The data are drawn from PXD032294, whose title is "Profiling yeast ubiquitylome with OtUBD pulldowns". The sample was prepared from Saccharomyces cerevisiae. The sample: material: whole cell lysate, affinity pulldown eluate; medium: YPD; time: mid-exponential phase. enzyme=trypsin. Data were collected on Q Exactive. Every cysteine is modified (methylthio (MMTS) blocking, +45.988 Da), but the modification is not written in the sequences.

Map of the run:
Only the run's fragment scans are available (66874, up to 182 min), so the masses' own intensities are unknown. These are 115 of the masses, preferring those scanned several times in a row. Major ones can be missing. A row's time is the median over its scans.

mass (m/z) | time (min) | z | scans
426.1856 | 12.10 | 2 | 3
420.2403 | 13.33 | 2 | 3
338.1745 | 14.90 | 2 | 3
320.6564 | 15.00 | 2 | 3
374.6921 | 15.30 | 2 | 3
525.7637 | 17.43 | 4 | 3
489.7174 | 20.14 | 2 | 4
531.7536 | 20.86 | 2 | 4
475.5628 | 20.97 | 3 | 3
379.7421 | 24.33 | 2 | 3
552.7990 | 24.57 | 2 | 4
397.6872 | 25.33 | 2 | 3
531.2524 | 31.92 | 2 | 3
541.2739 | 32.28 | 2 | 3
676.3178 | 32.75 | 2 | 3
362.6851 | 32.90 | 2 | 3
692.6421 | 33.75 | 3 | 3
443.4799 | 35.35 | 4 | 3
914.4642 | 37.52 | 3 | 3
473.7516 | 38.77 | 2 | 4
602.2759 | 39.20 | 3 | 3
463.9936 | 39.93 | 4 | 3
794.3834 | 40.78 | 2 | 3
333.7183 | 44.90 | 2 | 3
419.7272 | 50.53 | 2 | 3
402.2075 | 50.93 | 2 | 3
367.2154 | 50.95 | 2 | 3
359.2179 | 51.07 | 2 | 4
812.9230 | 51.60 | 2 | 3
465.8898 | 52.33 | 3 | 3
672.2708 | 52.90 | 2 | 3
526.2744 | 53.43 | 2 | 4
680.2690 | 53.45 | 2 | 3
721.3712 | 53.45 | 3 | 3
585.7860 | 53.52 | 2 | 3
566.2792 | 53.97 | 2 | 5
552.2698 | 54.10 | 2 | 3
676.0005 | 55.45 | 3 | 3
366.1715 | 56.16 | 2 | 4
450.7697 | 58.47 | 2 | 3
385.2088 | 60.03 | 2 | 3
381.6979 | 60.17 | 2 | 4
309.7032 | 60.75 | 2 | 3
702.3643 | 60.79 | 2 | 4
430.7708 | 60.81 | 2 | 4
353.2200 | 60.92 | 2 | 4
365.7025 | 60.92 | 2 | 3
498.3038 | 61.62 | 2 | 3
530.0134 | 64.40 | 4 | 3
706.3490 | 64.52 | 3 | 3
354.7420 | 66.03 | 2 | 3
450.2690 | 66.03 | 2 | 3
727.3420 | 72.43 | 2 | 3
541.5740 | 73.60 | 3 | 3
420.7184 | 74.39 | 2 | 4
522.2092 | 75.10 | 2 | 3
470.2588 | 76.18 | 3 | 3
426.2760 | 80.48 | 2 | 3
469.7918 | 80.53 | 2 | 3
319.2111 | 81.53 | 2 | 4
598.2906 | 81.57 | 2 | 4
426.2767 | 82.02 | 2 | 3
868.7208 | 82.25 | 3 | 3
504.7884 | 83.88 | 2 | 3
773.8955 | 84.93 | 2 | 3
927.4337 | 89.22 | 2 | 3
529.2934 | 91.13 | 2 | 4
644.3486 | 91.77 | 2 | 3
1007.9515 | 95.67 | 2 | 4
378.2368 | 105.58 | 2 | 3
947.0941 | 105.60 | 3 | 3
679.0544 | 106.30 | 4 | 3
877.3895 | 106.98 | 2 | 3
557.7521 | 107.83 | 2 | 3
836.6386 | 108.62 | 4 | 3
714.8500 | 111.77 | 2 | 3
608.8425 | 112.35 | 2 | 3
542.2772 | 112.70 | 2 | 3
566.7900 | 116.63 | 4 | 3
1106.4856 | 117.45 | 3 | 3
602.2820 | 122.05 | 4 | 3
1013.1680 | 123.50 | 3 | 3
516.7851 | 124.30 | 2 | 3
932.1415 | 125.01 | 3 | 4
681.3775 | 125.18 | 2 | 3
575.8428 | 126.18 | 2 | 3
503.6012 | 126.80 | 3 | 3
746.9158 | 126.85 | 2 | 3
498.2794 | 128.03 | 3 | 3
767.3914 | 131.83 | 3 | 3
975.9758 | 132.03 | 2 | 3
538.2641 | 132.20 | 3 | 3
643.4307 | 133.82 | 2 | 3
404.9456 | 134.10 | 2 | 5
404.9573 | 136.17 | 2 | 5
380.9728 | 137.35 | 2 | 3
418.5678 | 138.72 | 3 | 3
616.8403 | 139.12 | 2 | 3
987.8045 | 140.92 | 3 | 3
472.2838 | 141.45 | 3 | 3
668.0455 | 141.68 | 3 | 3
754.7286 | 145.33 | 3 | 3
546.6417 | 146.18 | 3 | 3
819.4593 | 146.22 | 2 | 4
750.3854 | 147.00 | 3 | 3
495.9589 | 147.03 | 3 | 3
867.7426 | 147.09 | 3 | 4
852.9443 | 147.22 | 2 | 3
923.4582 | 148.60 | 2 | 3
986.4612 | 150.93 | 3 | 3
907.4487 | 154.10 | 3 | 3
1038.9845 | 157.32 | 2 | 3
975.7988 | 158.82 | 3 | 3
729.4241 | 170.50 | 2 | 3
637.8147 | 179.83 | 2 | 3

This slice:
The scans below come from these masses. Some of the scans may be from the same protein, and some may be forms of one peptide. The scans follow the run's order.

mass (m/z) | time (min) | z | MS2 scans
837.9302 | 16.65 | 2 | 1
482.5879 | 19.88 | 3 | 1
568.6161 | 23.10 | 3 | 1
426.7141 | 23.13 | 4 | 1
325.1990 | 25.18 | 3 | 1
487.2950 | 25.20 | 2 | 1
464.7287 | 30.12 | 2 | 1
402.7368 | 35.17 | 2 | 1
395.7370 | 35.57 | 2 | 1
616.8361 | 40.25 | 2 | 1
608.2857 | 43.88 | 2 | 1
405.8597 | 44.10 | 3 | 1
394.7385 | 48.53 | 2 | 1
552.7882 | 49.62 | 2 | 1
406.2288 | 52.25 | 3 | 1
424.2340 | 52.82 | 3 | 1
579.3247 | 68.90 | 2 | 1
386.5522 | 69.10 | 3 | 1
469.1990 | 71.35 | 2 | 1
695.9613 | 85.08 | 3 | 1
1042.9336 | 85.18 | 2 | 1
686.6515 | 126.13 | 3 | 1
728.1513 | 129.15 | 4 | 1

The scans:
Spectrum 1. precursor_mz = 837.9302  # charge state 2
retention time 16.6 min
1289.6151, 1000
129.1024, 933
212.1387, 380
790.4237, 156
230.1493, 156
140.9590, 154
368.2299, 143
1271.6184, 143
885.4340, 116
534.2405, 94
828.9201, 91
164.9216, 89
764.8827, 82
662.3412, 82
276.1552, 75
Fragment assignments:
- 276.1552: y2
- 534.2405: y4
- 662.3412: y5
- 790.4237: y6
- 1289.6151: y11
- 885.4340: b9
- 764.8827: b14++
- 1271.6184: y11-H2O
- 368.2299: b4-H2O
- 129.1024: a2
- 230.1493: a3
- 828.9201: p-H2O++
Rank 1: VGTKPAESDKKEEEK (confidence 0.90)

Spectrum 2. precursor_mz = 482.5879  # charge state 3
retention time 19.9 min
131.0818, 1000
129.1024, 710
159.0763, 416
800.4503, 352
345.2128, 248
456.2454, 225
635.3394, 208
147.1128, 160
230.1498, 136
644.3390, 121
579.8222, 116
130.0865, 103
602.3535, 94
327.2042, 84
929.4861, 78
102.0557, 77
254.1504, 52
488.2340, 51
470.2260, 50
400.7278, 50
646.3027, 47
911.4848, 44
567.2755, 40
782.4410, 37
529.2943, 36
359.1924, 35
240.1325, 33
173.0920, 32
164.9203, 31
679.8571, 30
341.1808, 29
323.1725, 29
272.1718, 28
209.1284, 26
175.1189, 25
Fragment assignments:
- 147.1128: y1
- 345.2128: y3
- 602.3535: y5
- 800.4503: y7
- 400.7278: y7++
- 929.4861: y8
- 529.2943: y9++
- 579.8222: y10++
- 644.3390: y11++
- 679.8571: y12++
- 159.0763: b2
- 646.3027: b6
- 129.1024: y1-H2O
- 130.0865: y1-NH3
- 230.1498: y2-H2O
- 327.2042: y3-H2O
- 456.2454: y4-H2O
- 782.4410: y7-H2O
- 911.4848: y8-H2O
- 635.3394: y11-H2O++
- 131.0818: a2
- 341.1808: int(ETK-H2O)
- 359.1924: int(ETK)
- 488.2340: int(ETKE)
- 102.0557: immonium E
Rank 1: SAETKEPTKEPTK (confidence 0.99)

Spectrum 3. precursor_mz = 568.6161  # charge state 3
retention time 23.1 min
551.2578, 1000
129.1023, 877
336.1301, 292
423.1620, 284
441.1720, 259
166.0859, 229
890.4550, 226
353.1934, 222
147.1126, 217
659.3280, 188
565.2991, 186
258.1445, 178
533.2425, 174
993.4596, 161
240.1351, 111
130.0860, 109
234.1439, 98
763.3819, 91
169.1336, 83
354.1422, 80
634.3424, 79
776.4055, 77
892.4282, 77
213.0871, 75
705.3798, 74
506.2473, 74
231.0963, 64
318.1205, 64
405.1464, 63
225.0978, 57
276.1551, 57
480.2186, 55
Fragment assignments:
- 147.1126: y1
- 276.1551: y2
- 506.2473: y4
- 634.3424: y5
- 763.3819: y6
- 892.4282: y7
- 993.4596: y8
- 659.3280: y11++
- 129.1023: y1-H2O
- 130.0860: y1-NH3
- 258.1445: y2-H2O
- 565.2991: b5-H2O
- 231.0963: a2
Rank 1: EEKPVQTEEKTEEK (confidence 0.99)

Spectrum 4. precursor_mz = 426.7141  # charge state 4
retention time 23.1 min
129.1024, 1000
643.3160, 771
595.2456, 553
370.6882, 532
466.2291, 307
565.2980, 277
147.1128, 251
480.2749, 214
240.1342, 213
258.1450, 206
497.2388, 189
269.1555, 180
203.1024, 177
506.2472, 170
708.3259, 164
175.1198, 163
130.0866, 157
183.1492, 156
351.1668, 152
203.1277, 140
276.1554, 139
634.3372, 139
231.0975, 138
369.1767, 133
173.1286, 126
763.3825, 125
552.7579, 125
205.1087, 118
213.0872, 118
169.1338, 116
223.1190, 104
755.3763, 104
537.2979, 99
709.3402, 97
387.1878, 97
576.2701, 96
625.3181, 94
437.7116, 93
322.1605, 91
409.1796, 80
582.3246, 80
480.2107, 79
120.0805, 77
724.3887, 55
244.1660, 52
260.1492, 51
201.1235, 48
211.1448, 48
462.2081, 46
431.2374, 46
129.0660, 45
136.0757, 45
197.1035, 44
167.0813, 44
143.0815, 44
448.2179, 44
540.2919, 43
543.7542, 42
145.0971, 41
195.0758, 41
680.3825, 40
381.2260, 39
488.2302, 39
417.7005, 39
The same neutral mass as scan 3, in a different charge state and at about the same time. The peaks in common include that scan's y1, y2, y4, y5 and y6.
Fragment assignments:
- 147.1128: y1
- 276.1554: y2
- 203.1024: y3++
- 506.2472: y4
- 634.3372: y5
- 763.3825: y6
- 497.2388: y8++
- 387.1878: b3
- 129.1024: y1-H2O
- 130.0866: y1-NH3
- 258.1450: y2-H2O
- 488.2302: y4-H2O
- 437.7116: y7-H2O++
- 552.7579: y9-NH3++
- 369.1767: b3-H2O
- 466.2291: b4-H2O
- 565.2980: b5-H2O
- 231.0975: a2
Rank 1: EEKPVQTEEKTEEK (confidence 0.99)

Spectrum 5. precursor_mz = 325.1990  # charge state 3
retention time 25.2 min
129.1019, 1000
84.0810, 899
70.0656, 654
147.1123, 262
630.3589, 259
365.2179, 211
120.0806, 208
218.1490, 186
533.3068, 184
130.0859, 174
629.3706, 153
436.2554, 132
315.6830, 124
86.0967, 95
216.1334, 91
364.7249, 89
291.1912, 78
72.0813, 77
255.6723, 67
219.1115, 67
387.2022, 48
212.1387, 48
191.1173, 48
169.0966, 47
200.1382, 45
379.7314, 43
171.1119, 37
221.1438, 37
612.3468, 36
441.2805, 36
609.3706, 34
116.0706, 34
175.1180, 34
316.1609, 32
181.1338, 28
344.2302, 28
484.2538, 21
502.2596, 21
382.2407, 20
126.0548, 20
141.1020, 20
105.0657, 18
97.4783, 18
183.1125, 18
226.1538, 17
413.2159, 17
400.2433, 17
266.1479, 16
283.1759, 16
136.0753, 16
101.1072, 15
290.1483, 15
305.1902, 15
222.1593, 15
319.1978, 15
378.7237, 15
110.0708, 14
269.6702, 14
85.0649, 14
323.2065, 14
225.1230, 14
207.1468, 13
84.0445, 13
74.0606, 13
Fragment assignments:
- 147.1123: y1
- 74.0606: y1++
- 218.1490: y2
- 365.2179: y3
- 183.1125: y3++
- 436.2554: y4
- 533.3068: y5
- 630.3589: y6
- 315.6830: y6++
- 379.7314: y7++
- 216.1334: b2
- 344.2302: b3
- 441.2805: b4
- 221.1438: b4++
- 269.6702: b5++
- 609.3706: b6
- 305.1902: b6++
- 378.7237: b7++
- 129.1019: y1-H2O
- 130.0859: y1-NH3
- 200.1382: y2-H2O
- 212.1387: b4-H2O++
- 319.1978: p-H2O+++
- 141.1020: int(PA-CO)
- 169.0966: int(PA)
- 191.1173: int(AF-CO)
- 219.1115: int(AF)
- 226.1538: int(KP)
- 266.1479: int(PPA)
- 290.1483: int(AFA)
- 323.2065: int(KPP)
- 387.2022: int(PAFA)
- 413.2159: int(PPAF)
- 484.2538: int(PPAFA)
- 70.0656: immonium P
- 84.0810: immonium K-NH3
- 101.1072: immonium K
- 120.0806: immonium F
Rank 1: SKKPPAFAK (confidence 0.99)

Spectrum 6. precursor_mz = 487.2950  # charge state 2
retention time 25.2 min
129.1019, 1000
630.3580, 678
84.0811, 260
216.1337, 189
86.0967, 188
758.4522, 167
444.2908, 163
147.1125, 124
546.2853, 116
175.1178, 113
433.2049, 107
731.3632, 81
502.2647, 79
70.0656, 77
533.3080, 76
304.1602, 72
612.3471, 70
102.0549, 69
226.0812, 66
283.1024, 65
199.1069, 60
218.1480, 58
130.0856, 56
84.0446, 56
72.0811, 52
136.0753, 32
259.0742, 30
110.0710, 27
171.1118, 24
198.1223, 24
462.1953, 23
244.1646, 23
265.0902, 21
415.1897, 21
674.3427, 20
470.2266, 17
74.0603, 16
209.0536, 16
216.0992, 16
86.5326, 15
Same neutral mass as scan 5, in a different charge state and at about the same time. Recurring here: that scan's b2, y1, y2, y5 and y6.
Fragment assignments:
- 147.1125: y1
- 218.1480: y2
- 533.3080: y5
- 630.3580: y6
- 758.4522: y7
- 216.1337: b2
- 129.1019: y1-H2O
- 130.0856: y1-NH3
- 198.1223: b2-H2O
- 199.1069: b2-NH3
- 70.0656: immonium P
- 84.0811: immonium K-NH3
Rank 1: SKKPPAFAK (confidence 0.99)

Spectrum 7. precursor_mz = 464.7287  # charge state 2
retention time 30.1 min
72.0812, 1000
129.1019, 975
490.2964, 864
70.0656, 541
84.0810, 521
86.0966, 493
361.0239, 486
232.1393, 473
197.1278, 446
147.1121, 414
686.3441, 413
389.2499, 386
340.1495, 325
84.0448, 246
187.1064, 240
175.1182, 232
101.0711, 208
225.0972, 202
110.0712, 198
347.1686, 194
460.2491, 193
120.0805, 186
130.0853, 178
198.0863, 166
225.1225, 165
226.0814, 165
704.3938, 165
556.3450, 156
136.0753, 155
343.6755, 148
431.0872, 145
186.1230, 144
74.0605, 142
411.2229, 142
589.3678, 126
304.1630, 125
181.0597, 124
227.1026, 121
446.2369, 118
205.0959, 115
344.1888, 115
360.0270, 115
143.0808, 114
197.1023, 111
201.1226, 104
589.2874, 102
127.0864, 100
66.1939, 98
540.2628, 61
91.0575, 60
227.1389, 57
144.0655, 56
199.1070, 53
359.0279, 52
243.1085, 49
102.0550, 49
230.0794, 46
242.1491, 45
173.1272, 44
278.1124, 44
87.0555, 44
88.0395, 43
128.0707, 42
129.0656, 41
Fragment assignments:
- 175.1182: y1
- 232.1393: y2
- 347.1686: y3
- 460.2491: y4
- 589.2874: y5
- 686.3441: y6
- 343.6755: y6++
- 243.1085: b2
- 225.0972: b2-H2O
- 226.0814: b2-NH3
- 101.0711: a1
- 70.0656: immonium P
- 84.0448: immonium E-H2O
- 86.0966: immonium L/I
- 87.0555: immonium N
- 102.0550: immonium E
Rank 1: QNPELN[Deamidated]GR (confidence 0.99)

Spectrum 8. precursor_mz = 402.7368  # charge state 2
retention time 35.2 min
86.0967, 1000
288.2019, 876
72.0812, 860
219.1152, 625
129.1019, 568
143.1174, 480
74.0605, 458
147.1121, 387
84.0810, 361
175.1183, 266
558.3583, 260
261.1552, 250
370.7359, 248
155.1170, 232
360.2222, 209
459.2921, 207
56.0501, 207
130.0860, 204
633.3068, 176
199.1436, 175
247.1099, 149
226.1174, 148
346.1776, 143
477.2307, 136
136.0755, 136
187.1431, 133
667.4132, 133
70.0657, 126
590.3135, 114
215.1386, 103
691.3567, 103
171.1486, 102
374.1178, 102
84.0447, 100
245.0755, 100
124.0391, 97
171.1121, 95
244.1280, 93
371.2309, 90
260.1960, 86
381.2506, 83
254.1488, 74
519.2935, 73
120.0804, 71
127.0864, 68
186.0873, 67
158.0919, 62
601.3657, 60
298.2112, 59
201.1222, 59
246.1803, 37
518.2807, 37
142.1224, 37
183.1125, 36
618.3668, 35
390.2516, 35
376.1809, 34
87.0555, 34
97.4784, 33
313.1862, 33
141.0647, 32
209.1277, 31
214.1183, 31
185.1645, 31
Fragment assignments:
- 147.1121: y1
- 261.1552: y2
- 360.2222: y3
- 459.2921: y4
- 558.3583: y5
- 247.1099: b2
- 346.1776: b3
- 129.1019: y1-H2O
- 130.0860: y1-NH3
- 244.1280: y2-NH3
- 183.1125: b2-CH4SO
- 381.2506: b4-CH4SO
- 219.1152: a2
- 370.7359: p-CH4SO++
- 298.2112: int(VVV)
- 313.1862: int(VVN)
- 72.0812: immonium V
- 84.0810: immonium K-NH3
- 87.0555: immonium N
Rank 1: M[Oxidation]VVVVNK (confidence 0.99)

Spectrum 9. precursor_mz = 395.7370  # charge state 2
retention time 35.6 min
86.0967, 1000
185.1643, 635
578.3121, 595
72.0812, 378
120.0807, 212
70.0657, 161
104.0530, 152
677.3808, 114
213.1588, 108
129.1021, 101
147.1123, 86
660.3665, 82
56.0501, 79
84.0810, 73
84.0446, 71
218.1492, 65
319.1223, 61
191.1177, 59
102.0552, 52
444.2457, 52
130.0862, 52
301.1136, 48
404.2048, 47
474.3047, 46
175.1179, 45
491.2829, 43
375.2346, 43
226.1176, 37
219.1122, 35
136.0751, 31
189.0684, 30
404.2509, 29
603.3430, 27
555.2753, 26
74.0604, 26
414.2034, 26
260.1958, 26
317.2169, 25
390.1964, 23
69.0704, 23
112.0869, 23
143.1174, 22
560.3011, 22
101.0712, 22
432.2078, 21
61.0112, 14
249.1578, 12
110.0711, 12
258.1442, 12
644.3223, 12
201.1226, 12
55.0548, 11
Fragment assignments:
- 147.1123: y1
- 260.1958: y2
- 317.2169: y3
- 404.2509: y4
- 491.2829: y5
- 578.3121: y6
- 677.3808: y7
- 213.1588: b2
- 129.1021: y1-H2O
- 130.0862: y1-NH3
- 560.3011: y6-H2O
- 185.1643: a2
- 258.1442: int(SGI)
- 319.1223: int(SSSG)
- 72.0812: immonium V
- 84.0810: immonium K-NH3
- 86.0967: immonium L/I
Rank 1: LVSSSGIK (confidence 0.99)
Probable second peptide in the scan: MGEVVTR/2 at m/z 396.21, with y1 175.1179, b2 189.0684, y3 375.2346, y4 474.3047, y5 603.3430, y6 660.3665

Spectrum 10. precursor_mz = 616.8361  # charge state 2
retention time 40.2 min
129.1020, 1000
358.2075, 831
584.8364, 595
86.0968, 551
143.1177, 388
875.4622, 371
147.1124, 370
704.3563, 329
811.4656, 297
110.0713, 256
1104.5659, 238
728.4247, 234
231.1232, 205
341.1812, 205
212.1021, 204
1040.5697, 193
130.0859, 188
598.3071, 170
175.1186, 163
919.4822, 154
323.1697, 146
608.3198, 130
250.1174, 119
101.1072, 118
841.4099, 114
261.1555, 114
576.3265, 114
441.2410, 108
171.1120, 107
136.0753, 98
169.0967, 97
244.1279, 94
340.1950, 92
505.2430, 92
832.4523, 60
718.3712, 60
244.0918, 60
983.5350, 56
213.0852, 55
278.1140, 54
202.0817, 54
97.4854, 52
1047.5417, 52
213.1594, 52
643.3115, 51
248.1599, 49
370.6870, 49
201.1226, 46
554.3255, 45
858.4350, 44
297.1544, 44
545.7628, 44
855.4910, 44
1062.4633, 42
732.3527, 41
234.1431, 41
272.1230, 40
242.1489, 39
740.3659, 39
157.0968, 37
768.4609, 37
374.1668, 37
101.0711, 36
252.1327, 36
Fragment assignments:
- 147.1124: y1
- 261.1555: y2
- 358.2075: y3
- 505.2430: y4
- 832.4523: y7
- 919.4822: y8
- 1047.5417: y9
- 1104.5659: y10
- 728.4247: b7
- 875.4622: b8
- 129.1020: y1-H2O
- 130.0859: y1-NH3
- 244.1279: y2-NH3
- 340.1950: y3-H2O
- 341.1812: y3-NH3
- 441.2410: y4-CH4SO
- 554.3255: y5-CH4SO
- 768.4609: y7-CH4SO
- 855.4910: y8-CH4SO
- 1040.5697: y10-CH4SO
- 169.0967: b2-NH3
- 297.1544: b3-NH3
- 811.4656: b8-CH4SO
- 858.4350: b8-NH3
- 101.1072: a1
- 584.8364: p-CH4SO++
- 608.3198: p-NH3++
- 212.1021: int(PN)
- 374.1668: int(GQST)
- 86.0968: immonium L/I
- 101.0711: immonium Q
Rank 1: KGQSTLLM[Oxidation]PNK (confidence 0.99)

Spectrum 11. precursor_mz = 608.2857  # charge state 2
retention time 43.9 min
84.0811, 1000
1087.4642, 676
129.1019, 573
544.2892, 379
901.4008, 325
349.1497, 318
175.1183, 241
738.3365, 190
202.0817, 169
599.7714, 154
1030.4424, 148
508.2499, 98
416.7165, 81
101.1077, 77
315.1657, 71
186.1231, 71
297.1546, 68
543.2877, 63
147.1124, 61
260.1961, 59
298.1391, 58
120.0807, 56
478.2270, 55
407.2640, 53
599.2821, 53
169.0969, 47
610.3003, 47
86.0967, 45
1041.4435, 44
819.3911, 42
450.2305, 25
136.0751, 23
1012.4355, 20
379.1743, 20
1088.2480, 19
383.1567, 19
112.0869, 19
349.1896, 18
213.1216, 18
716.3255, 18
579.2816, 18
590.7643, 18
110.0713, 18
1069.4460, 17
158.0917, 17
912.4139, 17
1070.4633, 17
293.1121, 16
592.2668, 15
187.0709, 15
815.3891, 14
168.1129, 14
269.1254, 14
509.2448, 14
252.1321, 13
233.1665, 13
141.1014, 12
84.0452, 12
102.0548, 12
Fragment assignments:
- 175.1183: y1
- 508.2499: y4
- 738.3365: y6
- 901.4008: y7
- 1030.4424: y8
- 1087.4642: y9
- 186.1231: b2
- 315.1657: b3
- 478.2270: b4
- 912.4139: b8
- 1041.4435: b9
- 158.0917: y1-NH3
- 592.2668: y5-NH3
- 1012.4355: y8-H2O
- 1069.4460: y9-H2O
- 168.1129: b2-H2O
- 169.0969: b2-NH3
- 297.1546: b3-H2O
- 298.1391: b3-NH3
- 101.1077: a1
- 450.2305: a4
- 599.2821: p-H2O++
- 599.7714: p-NH3++
- 187.0709: int(GE)
- 293.1121: int(EY)
- 84.0452: immonium E-H2O
- 84.0811: immonium K-NH3
- 102.0548: immonium E
- 112.0869: immonium R-NH3
- 120.0807: immonium F
- 136.0751: immonium Y
Rank 1: KGEYETGFER (confidence 0.99)

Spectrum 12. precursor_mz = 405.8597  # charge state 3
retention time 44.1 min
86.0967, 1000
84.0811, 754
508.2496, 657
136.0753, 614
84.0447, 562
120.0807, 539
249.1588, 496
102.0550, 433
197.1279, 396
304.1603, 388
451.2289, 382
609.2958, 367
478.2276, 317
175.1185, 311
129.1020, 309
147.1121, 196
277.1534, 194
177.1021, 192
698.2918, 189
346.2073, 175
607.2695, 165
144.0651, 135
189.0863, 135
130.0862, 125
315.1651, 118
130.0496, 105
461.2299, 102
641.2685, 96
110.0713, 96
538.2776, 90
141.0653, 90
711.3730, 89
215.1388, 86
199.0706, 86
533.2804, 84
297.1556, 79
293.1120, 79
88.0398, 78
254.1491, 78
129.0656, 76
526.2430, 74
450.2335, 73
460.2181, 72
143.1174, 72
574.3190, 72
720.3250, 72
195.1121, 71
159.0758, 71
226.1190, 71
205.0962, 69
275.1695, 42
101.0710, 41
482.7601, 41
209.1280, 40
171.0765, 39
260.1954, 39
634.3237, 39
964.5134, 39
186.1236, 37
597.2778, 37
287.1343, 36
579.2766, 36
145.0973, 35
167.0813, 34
Same neutral mass as scan 11, in a different charge state and at about the same time. The peaks in common include scan 11's b2, b3, b4, y1 and y4.
Fragment assignments:
- 175.1185: y1
- 304.1603: y2
- 451.2289: y3
- 226.1190: y3++
- 508.2496: y4
- 609.2958: y5
- 186.1236: b2
- 315.1651: b3
- 478.2276: b4
- 607.2695: b5
- 287.1343: y2-NH3
- 720.3250: y6-H2O
- 297.1556: b3-H2O
- 460.2181: b4-H2O
- 450.2335: a4
- 579.2766: a5
- 84.0447: immonium E-H2O
- 84.0811: immonium K-NH3
- 102.0550: immonium E
- 120.0807: immonium F
- 136.0753: immonium Y
Rank 1: KGEYETGFER (confidence 0.99)

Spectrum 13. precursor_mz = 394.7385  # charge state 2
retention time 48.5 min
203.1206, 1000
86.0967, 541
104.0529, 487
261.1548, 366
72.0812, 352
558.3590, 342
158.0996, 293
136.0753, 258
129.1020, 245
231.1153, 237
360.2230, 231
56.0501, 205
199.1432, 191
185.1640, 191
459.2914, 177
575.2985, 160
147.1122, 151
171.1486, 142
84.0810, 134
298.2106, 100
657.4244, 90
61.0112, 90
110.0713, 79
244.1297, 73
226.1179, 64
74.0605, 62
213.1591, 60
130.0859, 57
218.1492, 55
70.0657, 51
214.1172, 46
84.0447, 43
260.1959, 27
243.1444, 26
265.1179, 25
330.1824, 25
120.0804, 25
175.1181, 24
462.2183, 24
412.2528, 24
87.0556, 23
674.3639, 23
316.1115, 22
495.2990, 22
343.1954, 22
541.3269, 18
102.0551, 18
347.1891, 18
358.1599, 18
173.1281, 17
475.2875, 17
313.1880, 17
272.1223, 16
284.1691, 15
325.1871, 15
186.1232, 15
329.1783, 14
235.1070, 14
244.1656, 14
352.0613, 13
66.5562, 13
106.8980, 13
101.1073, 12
Relative to scan 8, this peptide measures about 16.00 Da lighter. Recurring here: scan 8's y1, y2, y3, y4 and y5. Moved by the same mass: scan 8's b2 to 231.1153, b3 to 330.1824.
Fragment assignments:
- 147.1122: y1
- 261.1548: y2
- 360.2230: y3
- 459.2914: y4
- 558.3590: y5
- 657.4244: y6
- 231.1153: b2
- 330.1824: b3
- 129.1020: y1-H2O
- 130.0859: y1-NH3
- 243.1444: y2-H2O
- 244.1297: y2-NH3
- 343.1954: y3-NH3
- 541.3269: y5-NH3
- 203.1206: a2
- 171.1486: int(VV-CO)
- 186.1232: int(VN-CO)
- 199.1432: int(VV)
- 214.1172: int(VN)
- 298.2106: int(VVV)
- 313.1880: int(VVN)
- 412.2528: int(VVVN)
- 72.0812: immonium V
- 84.0810: immonium K-NH3
- 87.0556: immonium N
- 101.1073: immonium K
- 104.0529: immonium M
Rank 1: MVVVVNK (confidence 0.99)

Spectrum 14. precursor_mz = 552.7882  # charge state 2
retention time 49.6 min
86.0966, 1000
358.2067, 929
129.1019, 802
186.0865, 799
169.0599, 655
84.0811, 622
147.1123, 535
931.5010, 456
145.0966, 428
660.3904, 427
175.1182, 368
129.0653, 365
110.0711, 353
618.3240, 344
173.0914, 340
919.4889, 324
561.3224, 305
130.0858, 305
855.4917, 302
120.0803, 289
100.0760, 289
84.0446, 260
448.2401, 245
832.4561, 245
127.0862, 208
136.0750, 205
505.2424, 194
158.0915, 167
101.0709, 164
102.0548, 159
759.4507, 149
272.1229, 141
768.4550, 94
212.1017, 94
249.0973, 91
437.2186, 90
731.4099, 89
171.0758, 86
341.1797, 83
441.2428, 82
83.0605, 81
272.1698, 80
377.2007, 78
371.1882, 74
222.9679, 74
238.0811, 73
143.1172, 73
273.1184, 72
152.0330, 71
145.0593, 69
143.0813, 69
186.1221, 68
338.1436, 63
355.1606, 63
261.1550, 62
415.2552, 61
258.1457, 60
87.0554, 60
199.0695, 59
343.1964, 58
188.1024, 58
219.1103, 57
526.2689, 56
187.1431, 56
Relative to scan 10, the neutral mass is about 128.10 Da lighter. The peaks in common include that scan's y1, y2, y3, y4, y7 and y8.
Fragment assignments:
- 147.1123: y1
- 261.1550: y2
- 358.2067: y3
- 505.2424: y4
- 618.3240: y5
- 731.4099: y6
- 832.4561: y7
- 919.4889: y8
- 186.0865: b2
- 273.1184: b3
- 129.1019: y1-H2O
- 130.0858: y1-NH3
- 341.1797: y3-NH3
- 441.2428: y4-CH4SO
- 768.4550: y7-CH4SO
- 855.4917: y8-CH4SO
- 169.0599: b2-NH3
- 158.0915: a2
- 415.2552: int(STLL)
- 84.0446: immonium Q-NH3
- 84.0811: immonium K-NH3
- 86.0966: immonium L/I
- 87.0554: immonium N
- 101.0709: immonium Q
Rank 1: GQSTLLM[Oxidation]PNK (confidence 0.99)

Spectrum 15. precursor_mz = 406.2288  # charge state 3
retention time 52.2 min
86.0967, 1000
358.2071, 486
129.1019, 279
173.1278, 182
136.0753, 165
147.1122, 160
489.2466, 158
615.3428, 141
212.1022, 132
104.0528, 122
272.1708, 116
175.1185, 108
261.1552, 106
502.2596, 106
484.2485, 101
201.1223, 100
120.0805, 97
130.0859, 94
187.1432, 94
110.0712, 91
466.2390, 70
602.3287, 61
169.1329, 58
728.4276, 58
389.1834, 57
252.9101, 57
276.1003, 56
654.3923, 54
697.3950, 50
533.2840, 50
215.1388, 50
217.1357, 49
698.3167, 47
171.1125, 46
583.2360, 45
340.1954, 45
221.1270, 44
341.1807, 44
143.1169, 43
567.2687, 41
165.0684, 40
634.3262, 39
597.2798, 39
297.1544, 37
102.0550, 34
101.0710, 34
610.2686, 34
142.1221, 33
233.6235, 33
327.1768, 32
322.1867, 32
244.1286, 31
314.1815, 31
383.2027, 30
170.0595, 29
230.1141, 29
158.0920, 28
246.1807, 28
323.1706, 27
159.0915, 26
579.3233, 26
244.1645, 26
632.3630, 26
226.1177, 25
Compared with scan 10, this peptide measures about 15.99 Da lighter. Shared peaks include that scan's b7, y1, y2 and y3. Shifted by that mass: that scan's y4 to 489.2466.
Fragment assignments:
- 147.1122: y1
- 261.1552: y2
- 358.2071: y3
- 489.2466: y4
- 602.3287: y5
- 314.1815: b3
- 502.2596: b5
- 615.3428: b6
- 728.4276: b7
- 129.1019: y1-H2O
- 130.0859: y1-NH3
- 244.1286: y2-NH3
- 340.1954: y3-H2O
- 341.1807: y3-NH3
- 297.1544: b3-NH3
- 383.2027: b4-H2O
- 484.2485: b5-H2O
- 187.1432: int(TL-CO)
- 212.1022: int(PN)
- 215.1388: int(TL)
- 86.0967: immonium L/I
- 101.0710: immonium Q
- 104.0528: immonium M
Rank 1: KGQSTLLMPNK (confidence 0.99)

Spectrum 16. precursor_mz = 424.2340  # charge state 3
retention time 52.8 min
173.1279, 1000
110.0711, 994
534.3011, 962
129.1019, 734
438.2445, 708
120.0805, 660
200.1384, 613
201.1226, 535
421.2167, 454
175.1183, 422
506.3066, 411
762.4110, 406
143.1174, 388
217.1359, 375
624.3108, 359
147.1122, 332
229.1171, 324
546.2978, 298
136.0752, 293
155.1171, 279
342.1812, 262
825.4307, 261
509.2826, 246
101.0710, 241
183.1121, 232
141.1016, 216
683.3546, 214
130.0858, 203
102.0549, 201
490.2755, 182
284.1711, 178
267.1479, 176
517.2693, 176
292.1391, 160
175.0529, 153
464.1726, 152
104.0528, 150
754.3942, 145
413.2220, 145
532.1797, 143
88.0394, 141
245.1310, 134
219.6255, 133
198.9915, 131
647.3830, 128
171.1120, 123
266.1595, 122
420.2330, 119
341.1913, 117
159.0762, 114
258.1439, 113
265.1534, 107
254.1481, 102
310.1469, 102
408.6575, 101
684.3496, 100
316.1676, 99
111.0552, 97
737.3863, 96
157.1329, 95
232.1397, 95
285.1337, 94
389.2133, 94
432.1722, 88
Fragment assignments:
- 147.1122: y1
- 284.1711: y2
- 341.1913: y3
- 438.2445: y4
- 219.6255: y4++
- 509.2826: y5
- 624.3108: y6
- 737.3863: y7
- 421.2167: b3
- 534.3011: b4
- 647.3830: b5
- 762.4110: b6
- 129.1019: y1-H2O
- 130.0858: y1-NH3
- 266.1595: y2-H2O
- 267.1479: y2-NH3
- 420.2330: y4-H2O
- 517.2693: b4-NH3
- 506.3066: a4
- 292.1391: int(PGH)
- 88.0394: immonium D
- 110.0711: immonium H
- 136.0752: immonium Y
Rank 1: RYTILDAPGHK (confidence 0.99)

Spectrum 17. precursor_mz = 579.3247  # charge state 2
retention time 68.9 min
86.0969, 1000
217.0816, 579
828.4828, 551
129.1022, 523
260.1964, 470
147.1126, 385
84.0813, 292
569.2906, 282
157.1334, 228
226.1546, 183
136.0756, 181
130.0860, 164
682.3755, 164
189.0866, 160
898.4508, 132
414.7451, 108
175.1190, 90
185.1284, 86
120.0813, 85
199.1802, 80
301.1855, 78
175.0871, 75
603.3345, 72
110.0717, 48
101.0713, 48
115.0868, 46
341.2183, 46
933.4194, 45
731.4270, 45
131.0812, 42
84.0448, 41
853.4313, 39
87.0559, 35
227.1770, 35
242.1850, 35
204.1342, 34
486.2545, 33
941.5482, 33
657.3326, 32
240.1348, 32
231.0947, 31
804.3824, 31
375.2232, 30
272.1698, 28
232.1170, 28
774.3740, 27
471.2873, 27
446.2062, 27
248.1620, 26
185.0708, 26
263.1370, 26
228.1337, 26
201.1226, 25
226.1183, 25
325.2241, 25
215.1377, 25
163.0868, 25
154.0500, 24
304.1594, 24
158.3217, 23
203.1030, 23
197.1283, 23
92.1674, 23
Fragment assignments:
- 147.1126: y1
- 260.1964: y2
- 375.2232: y3
- 603.3345: y5
- 731.4270: y6
- 828.4828: y7
- 414.7451: y7++
- 471.2873: y8++
- 217.0816: b2
- 898.4508: b8
- 129.1022: y1-H2O
- 130.0860: y1-NH3
- 242.1850: y2-H2O
- 486.2545: y4-H2O
- 189.0866: a2
- 226.1546: int(PK)
- 325.2241: int(PKV)
- 569.2906: int(PKVED)
- 682.3755: int(PKVEDL)
- 84.0448: immonium E-H2O
- 84.0813: immonium K-NH3
- 86.0969: immonium L/I
Rank 1: SELPKVEDLK (confidence 0.99)

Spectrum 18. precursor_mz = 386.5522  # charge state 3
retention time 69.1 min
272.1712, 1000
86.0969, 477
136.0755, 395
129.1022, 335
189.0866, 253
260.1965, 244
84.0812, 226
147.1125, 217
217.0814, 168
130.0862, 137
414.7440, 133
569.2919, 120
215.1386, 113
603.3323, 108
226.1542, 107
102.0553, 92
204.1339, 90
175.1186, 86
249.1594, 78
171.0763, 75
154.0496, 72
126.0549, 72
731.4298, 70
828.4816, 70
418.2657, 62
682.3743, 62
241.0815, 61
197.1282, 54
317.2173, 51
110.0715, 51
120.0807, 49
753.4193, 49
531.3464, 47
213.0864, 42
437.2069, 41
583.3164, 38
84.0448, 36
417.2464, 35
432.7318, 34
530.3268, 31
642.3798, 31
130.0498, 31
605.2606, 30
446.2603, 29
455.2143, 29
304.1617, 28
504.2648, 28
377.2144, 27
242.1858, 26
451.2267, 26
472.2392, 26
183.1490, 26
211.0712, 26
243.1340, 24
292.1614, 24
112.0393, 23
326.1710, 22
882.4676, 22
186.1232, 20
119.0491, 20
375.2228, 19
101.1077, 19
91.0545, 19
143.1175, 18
The same neutral mass as scan 17, in a different charge state and at about the same time. The peaks in common include that scan's b2, y1, y2, y3, y5, y6, y7 and y7++.
Fragment assignments:
- 147.1125: y1
- 260.1965: y2
- 375.2228: y3
- 504.2648: y4
- 603.3323: y5
- 731.4298: y6
- 828.4816: y7
- 414.7440: y7++
- 217.0814: b2
- 129.1022: y1-H2O
- 130.0862: y1-NH3
- 242.1858: y2-H2O
- 189.0866: a2
- 472.2392: int(KVED)
- 569.2919: int(PKVED)
- 682.3743: int(PKVEDL)
- 84.0448: immonium E-H2O
- 84.0812: immonium K-NH3
- 86.0969: immonium L/I
- 101.1077: immonium K
- 102.0553: immonium E
Rank 1: SELPKVEDLK (confidence 0.99)
Probable second peptide in the scan: YLEGLHEGLK/3 at m/z 386.88, with y3 317.2173, y4 446.2603, y5 583.3164, y7 753.4193, y8 882.4676

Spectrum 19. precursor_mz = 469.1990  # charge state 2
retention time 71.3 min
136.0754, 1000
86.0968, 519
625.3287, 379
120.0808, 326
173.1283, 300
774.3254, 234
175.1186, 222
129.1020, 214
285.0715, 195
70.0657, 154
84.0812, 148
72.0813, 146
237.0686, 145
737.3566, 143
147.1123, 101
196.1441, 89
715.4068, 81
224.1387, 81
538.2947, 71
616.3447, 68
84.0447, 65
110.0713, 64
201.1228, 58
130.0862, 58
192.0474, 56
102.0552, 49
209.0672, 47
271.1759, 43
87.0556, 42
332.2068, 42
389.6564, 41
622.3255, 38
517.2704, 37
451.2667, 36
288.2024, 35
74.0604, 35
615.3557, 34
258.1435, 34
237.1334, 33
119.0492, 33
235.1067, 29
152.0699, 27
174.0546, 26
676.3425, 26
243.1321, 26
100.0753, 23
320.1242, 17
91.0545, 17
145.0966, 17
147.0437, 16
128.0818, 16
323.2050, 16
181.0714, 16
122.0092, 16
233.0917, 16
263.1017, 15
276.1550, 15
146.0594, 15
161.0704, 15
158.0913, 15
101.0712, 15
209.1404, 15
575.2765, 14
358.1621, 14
Fragment assignments:
- 175.1186: y1
- 288.2024: y2
- 451.2667: y3
- 538.2947: y4
- 625.3287: y5
- 774.3254: y6
- 158.0913: y1-NH3
- 271.1759: y2-NH3
- 285.0715: a2
- 86.0968: immonium L/I
- 136.0754: immonium Y
Rank 1: YCSSYLR (confidence 0.99)

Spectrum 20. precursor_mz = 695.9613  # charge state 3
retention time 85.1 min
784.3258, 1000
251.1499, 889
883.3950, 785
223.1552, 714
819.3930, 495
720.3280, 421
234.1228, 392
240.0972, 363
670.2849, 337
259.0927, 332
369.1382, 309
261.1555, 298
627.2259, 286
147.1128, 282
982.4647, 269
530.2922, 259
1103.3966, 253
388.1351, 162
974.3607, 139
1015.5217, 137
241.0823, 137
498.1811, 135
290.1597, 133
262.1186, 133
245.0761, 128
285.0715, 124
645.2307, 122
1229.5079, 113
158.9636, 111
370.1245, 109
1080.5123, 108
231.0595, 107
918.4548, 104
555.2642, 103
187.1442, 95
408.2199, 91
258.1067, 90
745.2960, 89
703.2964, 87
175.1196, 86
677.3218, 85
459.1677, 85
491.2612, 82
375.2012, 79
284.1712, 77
Fragment assignments:
- 147.1128: y1
- 261.1555: y3
- 408.2199: y4
- 555.2642: y5
- 670.2849: y6
- 784.3258: y7
- 883.3950: y8
- 982.4647: y9
- 258.1067: b2
- 645.2307: b5
- 974.3607: b8
- 1103.3966: b9
- 491.2612: y5-CH4SO
- 720.3280: y7-CH4SO
- 819.3930: y8-CH4SO
- 240.0972: b2-H2O
- 241.0823: b2-NH3
- 369.1382: b3-H2O
- 370.1245: b3-NH3
- 498.1811: b4-H2O
- 627.2259: b5-H2O
- 231.0595: int(DD)
- 245.0761: int(DE)
- 259.0927: int(EE)
- 262.1186: int(FGG)
- 388.1351: int(EEE)
- 459.1677: int(EVDD)
Rank 1: EQEEEVDDEVVNDM[Oxidation]FGGK picked at isotope +1 (confidence 0.99)

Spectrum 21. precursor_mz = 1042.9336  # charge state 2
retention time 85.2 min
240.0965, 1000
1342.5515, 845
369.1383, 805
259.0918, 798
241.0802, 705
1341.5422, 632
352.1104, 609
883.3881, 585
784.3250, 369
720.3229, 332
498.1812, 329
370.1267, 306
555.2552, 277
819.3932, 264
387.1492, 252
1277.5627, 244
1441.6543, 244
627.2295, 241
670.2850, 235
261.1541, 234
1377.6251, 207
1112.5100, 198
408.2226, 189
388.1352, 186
Fragment assignments:
- 261.1541: y3
- 408.2226: y4
- 555.2552: y5
- 670.2850: y6
- 784.3250: y7
- 883.3881: y8
- 1341.5422: y12
- 387.1492: b3
- 720.3229: y7-CH4SO
- 819.3932: y8-CH4SO
- 1277.5627: y12-CH4SO
- 240.0965: b2-H2O
- 241.0802: b2-NH3
- 369.1383: b3-H2O
- 370.1267: b3-NH3
- 498.1812: b4-H2O
- 627.2295: b5-H2O
- 259.0918: int(EE)
- 388.1352: int(EEE)
- 1342.5515: y12 isotope
Rank 1: EQEEEVDDEVVNDM[Oxidation]FGGK (confidence 0.90)

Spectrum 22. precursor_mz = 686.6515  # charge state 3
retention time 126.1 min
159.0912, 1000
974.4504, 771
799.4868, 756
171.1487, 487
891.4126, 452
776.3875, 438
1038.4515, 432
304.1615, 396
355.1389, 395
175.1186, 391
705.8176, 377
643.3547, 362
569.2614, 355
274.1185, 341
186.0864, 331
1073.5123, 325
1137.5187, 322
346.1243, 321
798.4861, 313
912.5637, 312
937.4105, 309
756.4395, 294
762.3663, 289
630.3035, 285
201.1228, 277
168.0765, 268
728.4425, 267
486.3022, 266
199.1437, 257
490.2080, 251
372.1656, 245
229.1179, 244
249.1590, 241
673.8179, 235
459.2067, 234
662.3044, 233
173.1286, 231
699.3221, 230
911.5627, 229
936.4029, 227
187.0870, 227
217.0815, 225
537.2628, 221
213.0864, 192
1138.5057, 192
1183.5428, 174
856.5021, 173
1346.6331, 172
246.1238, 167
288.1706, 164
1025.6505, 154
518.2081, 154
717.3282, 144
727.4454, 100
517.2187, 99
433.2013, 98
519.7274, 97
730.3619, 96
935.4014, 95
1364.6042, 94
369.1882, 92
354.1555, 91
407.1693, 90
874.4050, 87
Fragment assignments:
- 175.1186: y1
- 304.1615: y2
- 433.2013: y3
- 776.3875: y6
- 891.4126: y7
- 1038.4515: y8
- 519.7274: y8++
- 1137.5187: y9
- 569.2614: y9++
- 662.3044: y10++
- 705.8176: y11++
- 762.3663: y12++
- 186.0864: b2
- 372.1656: b3
- 974.4504: y8-CH4SO
- 1073.5123: y9-CH4SO
- 537.2628: y9-CH4SO++
- 1346.6331: y11-CH4SO
- 673.8179: y11-CH4SO++
- 730.3619: y12-CH4SO++
- 168.0765: b2-H2O
- 354.1555: b3-H2O
- 355.1389: b3-NH3
- 517.2187: b4-H2O
- 518.2081: b4-NH3
- 630.3035: b5-H2O
- 717.3282: b6-H2O
- 173.1286: int(LS-CO)
- 201.1228: int(LS)
- 217.0815: int(DT)
- 246.1238: int(SW-CO)
- 274.1185: int(SW)
- 407.1693: int(GWY)
- 159.0912: immonium W
Rank 1: QGWYLSWVM[Oxidation]DTNKEER (confidence 0.99)

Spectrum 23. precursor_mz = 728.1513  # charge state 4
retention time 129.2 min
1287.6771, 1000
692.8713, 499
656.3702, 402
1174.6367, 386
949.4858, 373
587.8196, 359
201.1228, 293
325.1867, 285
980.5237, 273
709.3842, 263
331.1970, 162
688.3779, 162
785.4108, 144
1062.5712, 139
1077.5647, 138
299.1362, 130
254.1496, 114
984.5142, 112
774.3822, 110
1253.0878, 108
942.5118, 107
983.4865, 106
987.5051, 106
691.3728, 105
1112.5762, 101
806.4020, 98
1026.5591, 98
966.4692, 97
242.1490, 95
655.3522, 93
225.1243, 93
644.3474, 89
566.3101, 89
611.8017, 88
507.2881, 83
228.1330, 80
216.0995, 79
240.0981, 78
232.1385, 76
Fragment assignments:
- 566.3101: y5
- 980.5237: y9
- 1077.5647: y10
- 1174.6367: y11
- 587.8196: y11++
- 1062.5712: y20++
- 242.1490: b2
- 785.4108: b7
- 1026.5591: b9
- 225.1243: b2-NH3
- 325.1867: b3-H2O
Rank 1: LQTVSQQIQPPLNVSTPPPGIFGPQHK picked at isotope +1 (confidence 0.90)

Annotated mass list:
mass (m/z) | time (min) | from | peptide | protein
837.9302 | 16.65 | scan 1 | VGTKPAESDKKEEEK | SUP35
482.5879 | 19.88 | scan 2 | SAETKEPTKEPTK | SUP35
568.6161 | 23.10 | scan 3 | EEKPVQTEEKTEEK | SUP35
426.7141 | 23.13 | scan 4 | EEKPVQTEEKTEEK | SUP35
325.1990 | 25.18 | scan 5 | SKKPPAFAK | SUP35
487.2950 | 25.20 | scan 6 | SKKPPAFAK | SUP35
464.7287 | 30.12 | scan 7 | QNPELN[Deamidated]GR | MOT2
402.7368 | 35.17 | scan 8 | M[Oxidation]VVVVNK | SUP35
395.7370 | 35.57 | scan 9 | LVSSSGIK | SUP35
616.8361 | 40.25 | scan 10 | KGQSTLLM[Oxidation]PNK | SUP35
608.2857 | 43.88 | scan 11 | KGEYETGFER | SUP35
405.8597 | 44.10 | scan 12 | KGEYETGFER | SUP35
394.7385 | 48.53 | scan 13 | MVVVVNK | SUP35
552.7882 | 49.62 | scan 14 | GQSTLLM[Oxidation]PNK | SUP35
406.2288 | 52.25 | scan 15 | KGQSTLLMPNK | SUP35
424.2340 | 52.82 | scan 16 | RYTILDAPGHK | SUP35
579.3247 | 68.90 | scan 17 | SELPKVEDLK | SUP35
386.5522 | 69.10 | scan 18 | SELPKVEDLK | SUP35
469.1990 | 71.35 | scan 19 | YCSSYLR | MOT2
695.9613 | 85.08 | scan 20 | EQEEEVDDEVVNDM[Oxidation]FGGK picked at isotope +1 | SUP35
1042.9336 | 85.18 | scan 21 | EQEEEVDDEVVNDM[Oxidation]FGGK | SUP35
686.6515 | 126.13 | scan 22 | QGWYLSWVM[Oxidation]DTNKEER | SUP35
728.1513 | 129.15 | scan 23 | LQTVSQQIQPPLNVSTPPPGIFGPQHK picked at isotope +1 | MOT2

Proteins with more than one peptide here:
- Scans 1, 2, 3, 4, 5, 6, 8, 9, 10, 11, 12, 13, 14, 15, 16, 17, 18, 20, 21 and 22: 13 peptides of Eukaryotic peptide chain release factor GTP-binding subunit (SUP35, P05453). These scans cover residues 146-153, 161-188, 196-219, 241-258, 305-320, 339-349, 373-382, 401-407, 516-526 and 629-637 of its 685 residues.
- Scans 7, 19 and 23: 3 peptides of General negative regulator of transcription subunit 4 (MOT2, P34909). These scans cover residues 66-73, 234-240 and 528-554 of its 587 residues.